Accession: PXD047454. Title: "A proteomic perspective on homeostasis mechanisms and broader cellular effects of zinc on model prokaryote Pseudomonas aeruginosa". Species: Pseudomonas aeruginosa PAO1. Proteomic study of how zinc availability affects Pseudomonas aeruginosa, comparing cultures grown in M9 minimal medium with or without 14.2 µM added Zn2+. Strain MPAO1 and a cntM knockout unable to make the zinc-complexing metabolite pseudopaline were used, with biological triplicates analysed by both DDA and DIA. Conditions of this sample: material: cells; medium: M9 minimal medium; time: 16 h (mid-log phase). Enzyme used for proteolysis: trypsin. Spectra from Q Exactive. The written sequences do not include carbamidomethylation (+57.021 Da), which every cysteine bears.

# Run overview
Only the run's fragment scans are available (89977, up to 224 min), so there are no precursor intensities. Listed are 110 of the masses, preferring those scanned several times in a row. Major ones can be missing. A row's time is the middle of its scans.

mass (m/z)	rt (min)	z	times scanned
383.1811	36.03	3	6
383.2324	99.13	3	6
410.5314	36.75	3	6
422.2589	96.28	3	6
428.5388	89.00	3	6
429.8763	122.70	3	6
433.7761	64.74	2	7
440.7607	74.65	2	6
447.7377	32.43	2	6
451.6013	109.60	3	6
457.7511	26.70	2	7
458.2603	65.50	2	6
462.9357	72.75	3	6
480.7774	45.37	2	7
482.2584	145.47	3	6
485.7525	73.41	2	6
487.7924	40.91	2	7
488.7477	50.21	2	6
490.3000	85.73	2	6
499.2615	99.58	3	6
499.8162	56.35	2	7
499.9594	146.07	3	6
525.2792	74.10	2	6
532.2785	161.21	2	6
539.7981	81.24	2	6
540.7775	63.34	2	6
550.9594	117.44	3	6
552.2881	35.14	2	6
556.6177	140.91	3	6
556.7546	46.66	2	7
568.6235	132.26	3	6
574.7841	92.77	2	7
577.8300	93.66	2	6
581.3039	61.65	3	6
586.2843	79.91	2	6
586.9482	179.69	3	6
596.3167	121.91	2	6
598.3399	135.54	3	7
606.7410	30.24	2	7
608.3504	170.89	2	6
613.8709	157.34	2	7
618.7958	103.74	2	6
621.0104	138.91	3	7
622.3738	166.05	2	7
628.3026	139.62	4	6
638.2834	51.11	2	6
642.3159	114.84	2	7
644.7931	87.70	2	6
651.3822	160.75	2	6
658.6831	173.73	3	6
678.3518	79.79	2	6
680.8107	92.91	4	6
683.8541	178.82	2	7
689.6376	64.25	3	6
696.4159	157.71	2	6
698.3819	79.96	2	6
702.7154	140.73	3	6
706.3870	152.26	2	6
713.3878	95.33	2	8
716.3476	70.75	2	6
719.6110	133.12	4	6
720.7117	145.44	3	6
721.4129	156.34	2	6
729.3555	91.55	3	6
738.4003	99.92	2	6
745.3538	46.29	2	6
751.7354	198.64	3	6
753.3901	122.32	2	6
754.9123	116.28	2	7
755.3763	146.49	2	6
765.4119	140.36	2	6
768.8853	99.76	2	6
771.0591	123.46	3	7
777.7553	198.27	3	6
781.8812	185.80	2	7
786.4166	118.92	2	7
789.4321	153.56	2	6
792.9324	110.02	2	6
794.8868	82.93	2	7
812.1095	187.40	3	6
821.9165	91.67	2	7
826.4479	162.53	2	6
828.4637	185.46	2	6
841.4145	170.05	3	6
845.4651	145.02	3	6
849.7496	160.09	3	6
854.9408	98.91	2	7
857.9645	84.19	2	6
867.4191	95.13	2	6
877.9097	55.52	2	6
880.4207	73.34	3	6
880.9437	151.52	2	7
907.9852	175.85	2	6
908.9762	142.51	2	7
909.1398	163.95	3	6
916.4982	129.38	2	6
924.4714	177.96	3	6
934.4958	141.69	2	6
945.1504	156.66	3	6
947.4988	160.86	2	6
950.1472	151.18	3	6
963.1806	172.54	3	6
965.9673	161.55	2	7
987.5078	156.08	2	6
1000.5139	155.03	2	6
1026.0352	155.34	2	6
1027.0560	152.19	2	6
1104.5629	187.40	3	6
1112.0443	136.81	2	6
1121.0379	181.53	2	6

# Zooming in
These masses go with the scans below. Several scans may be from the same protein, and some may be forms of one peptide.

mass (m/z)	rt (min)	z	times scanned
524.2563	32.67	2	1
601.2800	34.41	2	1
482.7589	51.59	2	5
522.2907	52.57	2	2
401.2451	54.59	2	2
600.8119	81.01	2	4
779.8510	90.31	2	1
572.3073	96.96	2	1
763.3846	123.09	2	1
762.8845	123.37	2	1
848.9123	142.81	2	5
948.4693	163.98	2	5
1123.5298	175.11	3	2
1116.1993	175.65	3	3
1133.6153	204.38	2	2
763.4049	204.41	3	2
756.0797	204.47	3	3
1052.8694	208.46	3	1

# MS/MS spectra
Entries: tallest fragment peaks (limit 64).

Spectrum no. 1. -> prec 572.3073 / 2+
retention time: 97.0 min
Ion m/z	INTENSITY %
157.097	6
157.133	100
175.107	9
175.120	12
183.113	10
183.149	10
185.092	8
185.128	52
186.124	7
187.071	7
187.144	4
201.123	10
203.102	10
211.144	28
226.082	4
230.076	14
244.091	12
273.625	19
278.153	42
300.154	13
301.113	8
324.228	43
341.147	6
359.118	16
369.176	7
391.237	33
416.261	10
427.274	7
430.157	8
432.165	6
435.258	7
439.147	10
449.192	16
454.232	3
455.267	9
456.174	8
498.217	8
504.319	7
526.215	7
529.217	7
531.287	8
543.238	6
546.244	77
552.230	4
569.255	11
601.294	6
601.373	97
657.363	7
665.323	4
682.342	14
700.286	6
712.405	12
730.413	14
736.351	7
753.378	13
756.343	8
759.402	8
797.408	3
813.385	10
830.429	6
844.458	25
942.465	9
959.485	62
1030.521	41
Assignment: LADNEPLLMK (very strong)
Fragment matches: 278.153 -> y2 +MK, 391.237 -> y3 +L, 504.319 -> y4 +L, 601.373 -> y5 +P, 730.413 -> y6 +E, 844.458 -> y7 +N, 959.485 -> y8 +D, 1030.521 -> y9 +A, 185.128 -> b2 +LA, 300.154 -> b3 +D, 543.238 -> b5 +NE, 753.378 -> b7 +PL, 712.405 -> y6-18, 942.465 -> y8-17, 526.215 -> b5-17, 736.351 -> b7-17, 157.133 -> a2, 183.149 -> internal PL-28, 187.071 -> internal AD, 211.144 -> internal PL, 226.082 -> internal NE-18, 230.076 -> internal DN, 244.091 -> internal NE, 301.113 -> internal ADN, 324.228 -> internal PLL, 341.147 -> internal NEP, 359.118 -> internal DNE, 430.157 -> internal ADNE, 454.232 -> internal NEPL, 455.267 -> internal PLLM, 456.174 -> internal DNEP

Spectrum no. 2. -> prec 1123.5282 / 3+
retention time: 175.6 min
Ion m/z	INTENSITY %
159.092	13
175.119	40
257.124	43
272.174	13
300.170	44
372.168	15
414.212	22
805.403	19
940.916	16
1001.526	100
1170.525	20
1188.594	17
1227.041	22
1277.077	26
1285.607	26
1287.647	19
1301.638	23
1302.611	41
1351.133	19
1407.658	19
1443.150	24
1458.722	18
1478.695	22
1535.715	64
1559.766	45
Assignment: IWNAANFVIENTDGQDTGVNGEPVELSSVDR with a sodium ion in place of a proton (+21.982 Da); the site is not settled (weak)
Fragment matches: 175.119 -> y1 +R, 805.403 -> y7, 1001.526 -> y9 +PV, 1301.638 -> y12 +NGE, 940.916 -> y18^2, 1170.525 -> y22^2, 1227.041 -> y23^2 +I, 300.170 -> b2 +IW, 414.212 -> b3 +N, 272.174 -> a2, 257.124 -> internal NAA, 372.168 -> internal WNA, 159.092 -> W immonium

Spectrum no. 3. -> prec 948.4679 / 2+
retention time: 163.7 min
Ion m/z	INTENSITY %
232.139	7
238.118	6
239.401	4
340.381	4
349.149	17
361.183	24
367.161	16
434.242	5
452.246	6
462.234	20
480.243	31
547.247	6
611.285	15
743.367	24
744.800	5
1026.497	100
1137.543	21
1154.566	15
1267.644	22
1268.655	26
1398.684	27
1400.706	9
Assignment: EGPTLMLQPWPVADEGR (very strong)
Fragment matches: 232.139 -> y2 +GR, 361.183 -> y3 +E, 547.247 -> y5 +AD, 743.367 -> y7 +PV, 1026.497 -> y9 +PW, 1154.566 -> y10 +Q, 1267.644 -> y11 +L, 1398.684 -> y12 +M, 1137.543 -> y10-17, 367.161 -> b4-18, 480.243 -> b5-18, 611.285 -> b6-18, 1268.655 -> y11 isotope

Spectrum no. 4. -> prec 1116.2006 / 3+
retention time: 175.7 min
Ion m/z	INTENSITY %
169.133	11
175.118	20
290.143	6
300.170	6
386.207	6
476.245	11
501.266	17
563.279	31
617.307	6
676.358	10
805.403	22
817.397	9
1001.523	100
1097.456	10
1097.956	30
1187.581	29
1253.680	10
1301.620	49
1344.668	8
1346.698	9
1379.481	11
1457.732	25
Assignment: IWNAANFVIENTDGQDTGVNGEPVELSSVDR (strong)
Fragment matches: 175.118 -> y1 +R, 290.143 -> y2 +D, 476.245 -> y4 +SV, 563.279 -> y5 +S, 676.358 -> y6 +L, 805.403 -> y7 +E, 1001.523 -> y9 +PV, 501.266 -> y9^2, 1187.581 -> y11 +GE, 1301.620 -> y12 +N, 1457.732 -> y14 +GV, 300.170 -> b2 +IW, 817.397 -> b7

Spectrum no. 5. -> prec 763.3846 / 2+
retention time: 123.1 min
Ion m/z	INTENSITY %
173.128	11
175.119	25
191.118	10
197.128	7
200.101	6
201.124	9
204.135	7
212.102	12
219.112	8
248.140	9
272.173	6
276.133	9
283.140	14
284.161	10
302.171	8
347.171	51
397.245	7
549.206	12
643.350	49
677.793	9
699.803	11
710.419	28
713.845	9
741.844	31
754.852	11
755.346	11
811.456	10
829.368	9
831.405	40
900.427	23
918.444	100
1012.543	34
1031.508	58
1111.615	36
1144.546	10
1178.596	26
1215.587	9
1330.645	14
Assignment: FAQFISGMPQGSVR picked at isotope +1 (strong)
Fragment matches: 175.119 -> y1 +R, 643.350 -> y6, 831.405 -> y8 +GM, 918.444 -> y9 +S, 1178.596 -> y11 +FI, 219.112 -> b2 +FA, 347.171 -> b3 +Q, 900.427 -> y9-18, 191.118 -> a2, 173.128 -> internal IS-28, 200.101 -> internal AQ, 201.124 -> internal IS, 248.140 -> internal QF-28, 276.133 -> internal QF, 283.140 -> internal PQG

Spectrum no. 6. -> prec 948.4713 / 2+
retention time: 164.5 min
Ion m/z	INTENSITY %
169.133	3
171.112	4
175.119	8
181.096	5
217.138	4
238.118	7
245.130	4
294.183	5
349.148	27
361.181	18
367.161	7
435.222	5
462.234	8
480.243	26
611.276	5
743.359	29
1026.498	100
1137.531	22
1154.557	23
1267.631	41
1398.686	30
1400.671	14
The same precursor as scan 3. Recurring here: that scan's y3, y7, y9, y10, y11 and y12.
Assignment: EGPTLMLQPWPVADEGR (strong)
Fragment matches: 175.119 -> y1 +R, 361.181 -> y3 +EG, 743.359 -> y7, 1026.498 -> y9 +PW, 1154.557 -> y10 +Q, 1267.631 -> y11 +L, 1398.686 -> y12 +M, 1137.531 -> y10-17, 367.161 -> b4-18, 480.243 -> b5-18, 611.276 -> b6-18, 171.112 -> internal VA, 217.138 -> internal LM-28, 245.130 -> internal LM

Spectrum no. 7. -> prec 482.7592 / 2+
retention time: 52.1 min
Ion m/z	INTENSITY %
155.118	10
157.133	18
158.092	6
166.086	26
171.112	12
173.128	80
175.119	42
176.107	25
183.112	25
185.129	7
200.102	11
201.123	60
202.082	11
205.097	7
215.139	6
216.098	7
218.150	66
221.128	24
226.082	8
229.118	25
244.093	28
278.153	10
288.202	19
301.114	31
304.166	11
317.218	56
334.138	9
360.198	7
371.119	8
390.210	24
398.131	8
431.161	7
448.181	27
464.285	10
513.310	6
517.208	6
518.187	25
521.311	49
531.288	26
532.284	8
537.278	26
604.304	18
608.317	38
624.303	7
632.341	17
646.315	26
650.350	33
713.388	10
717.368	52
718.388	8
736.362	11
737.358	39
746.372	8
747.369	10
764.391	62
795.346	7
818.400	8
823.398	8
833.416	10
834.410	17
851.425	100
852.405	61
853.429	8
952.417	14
Assignment: LSNEGFVAK (very strong)
Fragment matches: 218.150 -> y2 +AK, 317.218 -> y3 +V, 464.285 -> y4 +F, 521.311 -> y5 +G, 650.350 -> y6 +E, 764.391 -> y7 +N, 851.425 -> y8 +S, 201.123 -> b2 +LS, 747.369 -> b7, 818.400 -> b8 +A, 632.341 -> y6-18, 833.416 -> y8-18, 183.112 -> b2-18, 173.128 -> a2, 171.112 -> internal VA, 202.082 -> internal SN, 205.097 -> internal GF, 216.098 -> internal NE-28, 226.082 -> internal NE-18, 244.093 -> internal NE, 301.114 -> internal NEG, 304.166 -> internal GFV, 334.138 -> internal EGF, 448.181 -> internal NEGF
Probable second peptide in the scan: LDEAFSQR (2+), giving 175.119 -> y1, 229.118 -> b2, 390.210 -> y3, 537.278 -> y4, 608.317 -> y5, 737.358 -> y6

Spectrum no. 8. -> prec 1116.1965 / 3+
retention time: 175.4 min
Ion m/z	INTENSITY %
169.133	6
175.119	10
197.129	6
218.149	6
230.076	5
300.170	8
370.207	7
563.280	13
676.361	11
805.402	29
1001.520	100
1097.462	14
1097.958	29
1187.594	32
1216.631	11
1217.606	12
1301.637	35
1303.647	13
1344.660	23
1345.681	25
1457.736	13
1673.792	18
Same precursor as scan 4 and at about the same time. The peaks in common include that scan's y1, y5, y6, y7, y9, y11, y12 and y14.
Assignment: IWNAANFVIENTDGQDTGVNGEPVELSSVDR (strong)
Fragment matches: 175.119 -> y1 +R, 563.280 -> y5, 676.361 -> y6 +L, 805.402 -> y7 +E, 1001.520 -> y9 +PV, 1187.594 -> y11 +GE, 1301.637 -> y12 +N, 1457.736 -> y14 +GV, 300.170 -> b2 +IW, 1673.792 -> b15, 169.133 -> internal PV-28, 197.129 -> internal PV

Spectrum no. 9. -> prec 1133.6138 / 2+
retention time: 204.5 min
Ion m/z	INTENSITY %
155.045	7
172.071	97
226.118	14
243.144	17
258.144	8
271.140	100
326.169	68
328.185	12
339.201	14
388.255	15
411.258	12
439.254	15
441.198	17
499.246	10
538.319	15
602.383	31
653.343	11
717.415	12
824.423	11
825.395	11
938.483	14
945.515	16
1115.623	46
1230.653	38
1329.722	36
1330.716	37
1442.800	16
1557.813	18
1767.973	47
Assignment: GNVLDPLDIVDGIDLDTLLQK (very strong)
Fragment matches: 388.255 -> y3 +LQK, 602.383 -> y5 +TL, 717.415 -> y6 +D, 945.515 -> y8 +DL, 1115.623 -> y10 +GI, 1230.653 -> y11 +D, 1329.722 -> y12 +V, 1442.800 -> y13 +I, 1557.813 -> y14 +D, 1767.973 -> y16 +PL, 172.071 -> b2 +GN, 271.140 -> b3 +V, 499.246 -> b5 +LD, 824.423 -> b8 +PLD, 258.144 -> y2-17, 155.045 -> b2-17, 243.144 -> a3, 326.169 -> internal LDP, 328.185 -> internal VLD, 439.254 -> internal LDPL, 441.198 -> internal DPLD, 538.319 -> internal PLDIV, 653.343 -> internal PLDIVD, 1330.716 -> y12 isotope

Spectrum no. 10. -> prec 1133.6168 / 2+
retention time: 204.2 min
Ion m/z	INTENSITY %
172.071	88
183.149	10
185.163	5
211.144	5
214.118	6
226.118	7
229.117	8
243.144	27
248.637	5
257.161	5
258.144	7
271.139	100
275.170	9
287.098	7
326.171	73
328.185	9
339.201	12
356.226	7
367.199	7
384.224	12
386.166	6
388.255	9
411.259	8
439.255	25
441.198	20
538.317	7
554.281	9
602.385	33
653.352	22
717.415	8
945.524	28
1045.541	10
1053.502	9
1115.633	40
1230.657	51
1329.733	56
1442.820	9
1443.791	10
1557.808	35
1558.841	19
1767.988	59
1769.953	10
The same precursor as scan 9 and at about the same time. Shared peaks include scan 9's y5, y6, y8, y10, y11, y12, y13 and y16.
Assignment: GNVLDPLDIVDGIDLDTLLQK (very strong)
Fragment matches: 275.170 -> y2 +QK, 388.255 -> y3 +L, 602.385 -> y5 +TL, 717.415 -> y6 +D, 945.524 -> y8 +DL, 1115.633 -> y10 +GI, 1230.657 -> y11 +D, 1329.733 -> y12 +V, 1442.820 -> y13 +I, 1767.988 -> y16 +PLD, 172.071 -> b2 +GN, 271.139 -> b3 +V, 384.224 -> b4 +L, 257.161 -> y2-18, 258.144 -> y2-17, 367.199 -> b4-17, 243.144 -> a3, 356.226 -> a4, 183.149 -> internal PL-28, 211.144 -> internal PL, 214.118 -> internal NV, 229.117 -> internal LD, 326.171 -> internal LDP, 328.185 -> internal VLD, 439.255 -> internal LDPL, 441.198 -> internal DPLD, 653.352 -> internal PLDIVD

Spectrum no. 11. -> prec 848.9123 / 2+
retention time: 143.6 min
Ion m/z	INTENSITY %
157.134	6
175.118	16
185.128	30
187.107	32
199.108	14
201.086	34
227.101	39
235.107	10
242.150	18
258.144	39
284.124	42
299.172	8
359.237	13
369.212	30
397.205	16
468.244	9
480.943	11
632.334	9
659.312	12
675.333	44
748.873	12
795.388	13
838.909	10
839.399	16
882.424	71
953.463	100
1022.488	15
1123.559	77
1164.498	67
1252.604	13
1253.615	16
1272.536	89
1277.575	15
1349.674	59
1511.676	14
Assignment: AEFPEGIASYGTDALR (very strong)
Fragment matches: 175.118 -> y1 +R, 359.237 -> y3 +AL, 632.334 -> y6 +GTD, 795.388 -> y7 +Y, 882.424 -> y8 +S, 953.463 -> y9 +A, 1123.559 -> y11 +GI, 1252.604 -> y12 +E, 1349.674 -> y13 +P, 675.333 -> y13^2, 748.873 -> y14^2 +F, 201.086 -> b2 +AE, 157.134 -> internal IA-28, 185.128 -> internal IA, 199.108 -> internal PE-28, 227.101 -> internal PE, 242.150 -> internal GIA, 284.124 -> internal PEG, 397.205 -> internal PEGI, 468.244 -> internal PEGIA, 1253.615 -> y12 isotope

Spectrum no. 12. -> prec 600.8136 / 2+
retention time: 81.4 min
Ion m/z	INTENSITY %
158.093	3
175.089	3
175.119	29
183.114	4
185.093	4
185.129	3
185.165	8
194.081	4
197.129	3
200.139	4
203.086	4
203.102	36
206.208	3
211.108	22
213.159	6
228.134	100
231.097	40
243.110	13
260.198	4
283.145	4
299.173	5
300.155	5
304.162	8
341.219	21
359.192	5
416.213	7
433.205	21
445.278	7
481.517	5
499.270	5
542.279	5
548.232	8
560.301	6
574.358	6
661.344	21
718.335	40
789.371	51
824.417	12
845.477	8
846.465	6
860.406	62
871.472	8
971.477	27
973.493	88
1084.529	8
Assignment: VQLAAGLDEER (very strong)
Fragment matches: 175.119 -> y1 +R, 304.162 -> y2 +E, 433.205 -> y3 +E, 548.232 -> y4 +D, 718.335 -> y6 +GL, 789.371 -> y7 +A, 860.406 -> y8 +A, 973.493 -> y9 +L, 228.134 -> b2 +VQ, 341.219 -> b3 +L, 158.093 -> y1-17, 1084.529 -> y10-17, 542.279 -> y10-18^2, 211.108 -> b2-17, 200.139 -> a2, 185.129 -> internal LA

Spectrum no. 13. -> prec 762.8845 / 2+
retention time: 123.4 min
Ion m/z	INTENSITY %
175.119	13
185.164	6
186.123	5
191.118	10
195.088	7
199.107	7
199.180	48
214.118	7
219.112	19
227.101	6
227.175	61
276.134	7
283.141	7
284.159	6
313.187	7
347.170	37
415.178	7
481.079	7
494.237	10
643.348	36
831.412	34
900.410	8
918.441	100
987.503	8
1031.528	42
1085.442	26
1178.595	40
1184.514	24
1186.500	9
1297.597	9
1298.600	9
Assignment: FAQFISGMPQGSVR (very strong)
Fragment matches: 175.119 -> y1 +R, 643.348 -> y6, 831.412 -> y8 +GM, 918.441 -> y9 +S, 1031.528 -> y10 +I, 1178.595 -> y11 +F, 219.112 -> b2 +FA, 347.170 -> b3 +Q, 494.237 -> b4 +F, 191.118 -> a2, 276.134 -> internal QF, 283.141 -> internal PQG

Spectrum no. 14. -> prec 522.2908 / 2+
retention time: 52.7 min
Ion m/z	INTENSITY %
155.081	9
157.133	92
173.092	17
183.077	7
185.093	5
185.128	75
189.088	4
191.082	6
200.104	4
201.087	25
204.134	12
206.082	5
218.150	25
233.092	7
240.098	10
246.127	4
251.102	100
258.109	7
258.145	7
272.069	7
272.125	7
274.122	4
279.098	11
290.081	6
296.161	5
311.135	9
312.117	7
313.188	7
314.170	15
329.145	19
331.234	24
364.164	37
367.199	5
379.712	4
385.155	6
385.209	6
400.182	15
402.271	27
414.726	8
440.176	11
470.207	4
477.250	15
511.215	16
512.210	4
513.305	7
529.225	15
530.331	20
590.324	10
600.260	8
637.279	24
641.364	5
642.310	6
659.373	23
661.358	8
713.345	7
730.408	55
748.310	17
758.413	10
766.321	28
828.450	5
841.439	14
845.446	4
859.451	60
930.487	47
Assignment: LAEAEQALAK (very strong)
Fragment matches: 218.150 -> y2 +AK, 331.234 -> y3 +L, 402.271 -> y4 +A, 530.331 -> y5 +Q, 659.373 -> y6 +E, 730.408 -> y7 +A, 859.451 -> y8 +E, 930.487 -> y9 +A, 185.128 -> b2 +LA, 314.170 -> b3 +E, 385.209 -> b4 +A, 642.310 -> b6 +EQ, 713.345 -> b7 +A, 513.305 -> y5-17, 641.364 -> y6-18, 841.439 -> y8-18, 296.161 -> b3-18, 367.199 -> b4-18, 157.133 -> a2, 173.092 -> internal AE-28, 183.077 -> internal AE-18, 200.104 -> internal QA, 201.087 -> internal AE, 240.098 -> internal EQ-18, 258.109 -> internal EQ, 272.125 -> internal AEA, 311.135 -> internal AEQ-18, 313.188 -> internal QAL, 329.145 -> internal AEQ, 400.182 -> internal AEQA
Probable second peptide in the scan: DYECLCGK (2+), giving 204.134 -> y2, 279.098 -> b2, 364.164 -> y3, 477.250 -> y4, 637.279 -> y5, 766.321 -> y6

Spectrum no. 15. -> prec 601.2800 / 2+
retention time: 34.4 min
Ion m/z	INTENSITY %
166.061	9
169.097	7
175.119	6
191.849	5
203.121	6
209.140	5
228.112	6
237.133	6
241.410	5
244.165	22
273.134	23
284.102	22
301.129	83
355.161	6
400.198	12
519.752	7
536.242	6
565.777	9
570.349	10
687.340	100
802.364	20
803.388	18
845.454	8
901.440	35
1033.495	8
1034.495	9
Assignment: YHVDPEQASR (strong)
Fragment matches: 175.119 -> y1 +R, 687.340 -> y6, 802.364 -> y7 +D, 901.440 -> y8 +V, 519.752 -> y9^2 +H, 301.129 -> b2 +YH, 400.198 -> b3 +V, 273.134 -> a2, 209.140 -> internal HV-28, 237.133 -> internal HV, 355.161 -> internal PEQ

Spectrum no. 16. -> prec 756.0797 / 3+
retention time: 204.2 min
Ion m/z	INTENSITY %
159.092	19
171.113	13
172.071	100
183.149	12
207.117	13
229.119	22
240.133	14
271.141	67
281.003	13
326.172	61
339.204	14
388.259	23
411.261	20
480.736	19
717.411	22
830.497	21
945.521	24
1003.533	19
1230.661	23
Same neutral mass as scan 10, in a different charge state and at about the same time. Shared peaks include that scan's b2, b3, y3, y6, y8 and y11.
Assignment: GNVLDPLDIVDGIDLDTLLQK (strong)
Fragment matches: 388.259 -> y3 +LQK, 717.411 -> y6 +DTL, 830.497 -> y7 +L, 945.521 -> y8 +D, 1230.661 -> y11 +DGI, 172.071 -> b2 +GN, 271.141 -> b3 +V, 171.113 -> internal GI, 229.119 -> internal LD, 326.172 -> internal LDP

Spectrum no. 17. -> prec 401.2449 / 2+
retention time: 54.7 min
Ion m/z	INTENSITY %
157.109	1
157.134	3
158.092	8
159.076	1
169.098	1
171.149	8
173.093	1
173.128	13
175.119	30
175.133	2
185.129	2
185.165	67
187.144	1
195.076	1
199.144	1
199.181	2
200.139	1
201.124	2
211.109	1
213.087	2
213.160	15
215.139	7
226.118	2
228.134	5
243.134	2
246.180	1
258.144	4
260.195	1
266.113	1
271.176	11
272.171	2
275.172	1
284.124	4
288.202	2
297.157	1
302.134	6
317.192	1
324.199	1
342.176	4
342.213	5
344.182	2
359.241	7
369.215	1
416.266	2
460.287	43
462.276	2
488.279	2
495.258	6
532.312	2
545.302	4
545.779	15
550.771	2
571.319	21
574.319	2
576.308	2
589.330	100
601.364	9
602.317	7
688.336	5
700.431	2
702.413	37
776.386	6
Assignment: VLETALR (very strong)
Fragment matches: 175.119 -> y1 +R, 288.202 -> y2 +L, 359.241 -> y3 +A, 460.287 -> y4 +T, 589.330 -> y5 +E, 702.413 -> y6 +L, 213.160 -> b2 +VL, 157.109 -> y1-18, 158.092 -> y1-17, 271.176 -> y2-17, 342.213 -> y3-17, 571.319 -> y5-18, 185.165 -> a2, 157.134 -> internal AL-28, 173.093 -> internal TA, 185.129 -> internal AL, 215.139 -> internal LE-28, 243.134 -> internal LE, 284.124 -> internal ETA-18, 302.134 -> internal ETA, 344.182 -> internal LET

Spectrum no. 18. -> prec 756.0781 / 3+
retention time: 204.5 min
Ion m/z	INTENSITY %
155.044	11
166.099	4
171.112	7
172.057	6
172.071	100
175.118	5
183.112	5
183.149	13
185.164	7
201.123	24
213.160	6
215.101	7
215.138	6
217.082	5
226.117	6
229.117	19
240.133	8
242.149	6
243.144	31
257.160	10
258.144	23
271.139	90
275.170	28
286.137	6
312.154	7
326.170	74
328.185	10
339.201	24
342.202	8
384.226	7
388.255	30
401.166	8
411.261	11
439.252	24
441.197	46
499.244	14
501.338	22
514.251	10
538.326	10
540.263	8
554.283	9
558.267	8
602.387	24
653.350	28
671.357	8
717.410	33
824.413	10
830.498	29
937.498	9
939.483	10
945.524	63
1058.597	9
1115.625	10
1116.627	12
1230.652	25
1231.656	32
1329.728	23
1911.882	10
Same neutral mass as scan 9, at another charge and at about the same time. Recurring here: that scan's b8, y3, y5, y6, y8, y10, y11 and y12.
Assignment: GNVLDPLDIVDGIDLDTLLQK (very strong)
Fragment matches: 275.170 -> y2 +QK, 388.255 -> y3 +L, 501.338 -> y4 +L, 602.387 -> y5 +T, 717.410 -> y6 +D, 830.498 -> y7 +L, 945.524 -> y8 +D, 1058.597 -> y9 +I, 1115.625 -> y10 +G, 1230.652 -> y11 +D, 1329.728 -> y12 +V, 172.071 -> b2 +GN, 271.139 -> b3 +V, 384.226 -> b4 +L, 499.244 -> b5 +D, 824.413 -> b8 +PLD, 937.498 -> b9 +I, 257.160 -> y2-18, 258.144 -> y2-17, 155.044 -> b2-17, 243.144 -> a3, 171.112 -> internal GI, 185.164 -> internal VL-28, 201.123 -> internal LD-28, 213.160 -> internal VL, 215.101 -> internal VD, 215.138 -> internal TL, 217.082 -> internal DT, 229.117 -> internal LD, 242.149 -> internal LQ, 286.137 -> internal DGI, 326.170 -> internal LDP, 328.185 -> internal VLD, 342.202 -> internal LDI, 401.166 -> internal DGID, 439.252 -> internal LDPL, 441.197 -> internal DPLD, 538.326 -> internal PLDIV, 653.350 -> internal PLDIVD, 1116.627 -> y10 isotope, 1231.656 -> y11 isotope

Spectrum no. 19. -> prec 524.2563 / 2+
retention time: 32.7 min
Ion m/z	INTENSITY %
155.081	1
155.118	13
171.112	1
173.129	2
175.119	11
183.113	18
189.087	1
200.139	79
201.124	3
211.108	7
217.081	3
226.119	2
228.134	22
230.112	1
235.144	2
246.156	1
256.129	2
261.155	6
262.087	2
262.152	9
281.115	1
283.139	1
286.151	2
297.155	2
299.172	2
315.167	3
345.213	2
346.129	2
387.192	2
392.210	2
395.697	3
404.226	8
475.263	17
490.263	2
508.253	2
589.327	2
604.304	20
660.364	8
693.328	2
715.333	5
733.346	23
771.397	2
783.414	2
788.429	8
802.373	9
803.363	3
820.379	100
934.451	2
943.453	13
Assignment: NLSEEATQR (very strong)
Fragment matches: 175.119 -> y1 +R, 404.226 -> y3 +TQ, 475.263 -> y4 +A, 604.304 -> y5 +E, 733.346 -> y6 +E, 820.379 -> y7 +S, 228.134 -> b2 +NL, 315.167 -> b3 +S, 286.151 -> y2-17, 715.333 -> y6-18, 802.373 -> y7-18, 803.363 -> y7-17, 211.108 -> b2-17, 297.155 -> b3-18, 200.139 -> a2, 173.129 -> internal LS-28, 183.113 -> internal LS-18, 189.087 -> internal SE-28, 201.124 -> internal LS, 217.081 -> internal SE, 230.112 -> internal TQ
Probable second peptide in the scan: TCQAVIDSR (2+), giving 262.087 -> b2, 262.152 -> y2, 490.263 -> y4, 589.327 -> y5, 660.364 -> y6, 788.429 -> y7

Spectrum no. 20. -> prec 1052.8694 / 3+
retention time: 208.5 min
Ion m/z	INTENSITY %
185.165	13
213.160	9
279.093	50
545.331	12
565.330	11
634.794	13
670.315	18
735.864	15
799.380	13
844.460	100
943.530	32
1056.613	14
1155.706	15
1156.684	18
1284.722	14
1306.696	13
Assignment: VLEAGEEAPMSATALVGDMEVLVPMAGLIDK (weak)
Fragment matches: 545.331 -> y5, 844.460 -> y8 +PMA, 943.530 -> y9 +V, 1056.613 -> y10 +L, 1284.722 -> y12 +EV, 213.160 -> b2 +VL, 799.380 -> b8, 185.165 -> a2

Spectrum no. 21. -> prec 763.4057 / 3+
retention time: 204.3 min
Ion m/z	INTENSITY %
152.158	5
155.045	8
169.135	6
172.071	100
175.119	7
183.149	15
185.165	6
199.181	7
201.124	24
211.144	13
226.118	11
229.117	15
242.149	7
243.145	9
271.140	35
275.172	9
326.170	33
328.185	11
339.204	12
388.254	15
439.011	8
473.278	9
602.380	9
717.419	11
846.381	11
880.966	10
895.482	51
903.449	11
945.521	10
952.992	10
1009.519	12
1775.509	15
Against scan 10, the neutral mass is about 21.98 Da heavier. The peaks in common include scan 10's b2, b3, y2, y3, y5, y6 and y8.
Assignment: GNVLDPLDIVDGIDLDTLLQK and a sodium ion in place of a proton (+21.982 Da), position not fixed by the fragments (strong)
Fragment matches: 275.172 -> y2 +QK, 388.254 -> y3 +L, 602.380 -> y5 +TL, 717.419 -> y6 +D, 945.521 -> y8 +DL, 895.482 -> y16^2, 952.992 -> y17^2 +D, 1009.519 -> y18^2 +L, 172.071 -> b2 +GN, 271.140 -> b3 +V, 846.381 -> b8, 155.045 -> b2-17, 243.145 -> a3, 183.149 -> internal PL-28, 201.124 -> internal LD-28, 211.144 -> internal PL, 229.117 -> internal LD, 242.149 -> internal LQ, 326.170 -> internal LDP, 328.185 -> internal VLD

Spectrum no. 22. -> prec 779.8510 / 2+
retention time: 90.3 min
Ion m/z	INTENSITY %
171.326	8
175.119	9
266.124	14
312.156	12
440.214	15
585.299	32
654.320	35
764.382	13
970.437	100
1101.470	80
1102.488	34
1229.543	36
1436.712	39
Assignment: ESLQMGCVSYTQR (strong)
Fragment matches: 175.119 -> y1 +R, 654.320 -> y5, 970.437 -> y8 +GCV, 1101.470 -> y9 +M, 1229.543 -> y10 +Q, 312.156 -> b3-18, 440.214 -> b4-18

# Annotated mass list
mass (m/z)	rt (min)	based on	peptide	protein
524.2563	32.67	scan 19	NLSEEATQR	ppx
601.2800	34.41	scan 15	YHVDPEQASR	ppx
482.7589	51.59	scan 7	LSNEGFVAK	valS
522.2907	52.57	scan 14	LAEAEQALAK	valS
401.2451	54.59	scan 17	VLETALR	valS
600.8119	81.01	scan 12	VQLAAGLDEER	ppx
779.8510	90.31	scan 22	ESLQMGCVSYTQR	ppx
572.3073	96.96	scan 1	LADNEPLLMK	valS
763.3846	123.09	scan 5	FAQFISGMPQGSVR picked at isotope +1	ppx
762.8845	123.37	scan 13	FAQFISGMPQGSVR	ppx
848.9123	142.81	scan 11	AEFPEGIASYGTDALR	valS
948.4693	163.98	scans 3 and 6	EGPTLMLQPWPVADEGR	valS
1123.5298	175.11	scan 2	IWNAANFVIENTDGQDTGVNGEPVELSSVDR with a sodium ion in place of a proton (+21.982 Da); the site is not settled (only a guess)	valS, if the peptide is right
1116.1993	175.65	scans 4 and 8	IWNAANFVIENTDGQDTGVNGEPVELSSVDR	valS
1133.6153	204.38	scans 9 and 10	GNVLDPLDIVDGIDLDTLLQK	valS
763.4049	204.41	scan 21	GNVLDPLDIVDGIDLDTLLQK, carrying a sodium ion in place of a proton (+21.982 Da) at an undetermined site	valS
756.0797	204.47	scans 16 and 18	GNVLDPLDIVDGIDLDTLLQK	valS
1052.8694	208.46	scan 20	VLEAGEEAPMSATALVGDMEVLVPMAGLIDK (uncertain)	valS, if the peptide is right

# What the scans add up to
- Scans 1, 3, 4, 6, 7, 8, 9, 10, 11, 14, 16, 17, 18 and 21: 8 peptides of Valine--tRNA ligase (valS, Q9HXH0). These scans cover residues 557-577, 597-612, 642-672, 741-747, 771-787, 836-845, 909-917 and 930-939 of its 950 residues. Scans 2 and 20 may belong here too.
- Scans 5, 12, 13, 15, 19 and 22: 5 peptides of Exopolyphosphatase (ppx, Q9ZN70). These scans cover residues 50-69, 77-90, 169-181 and 332-341 of its 506 residues.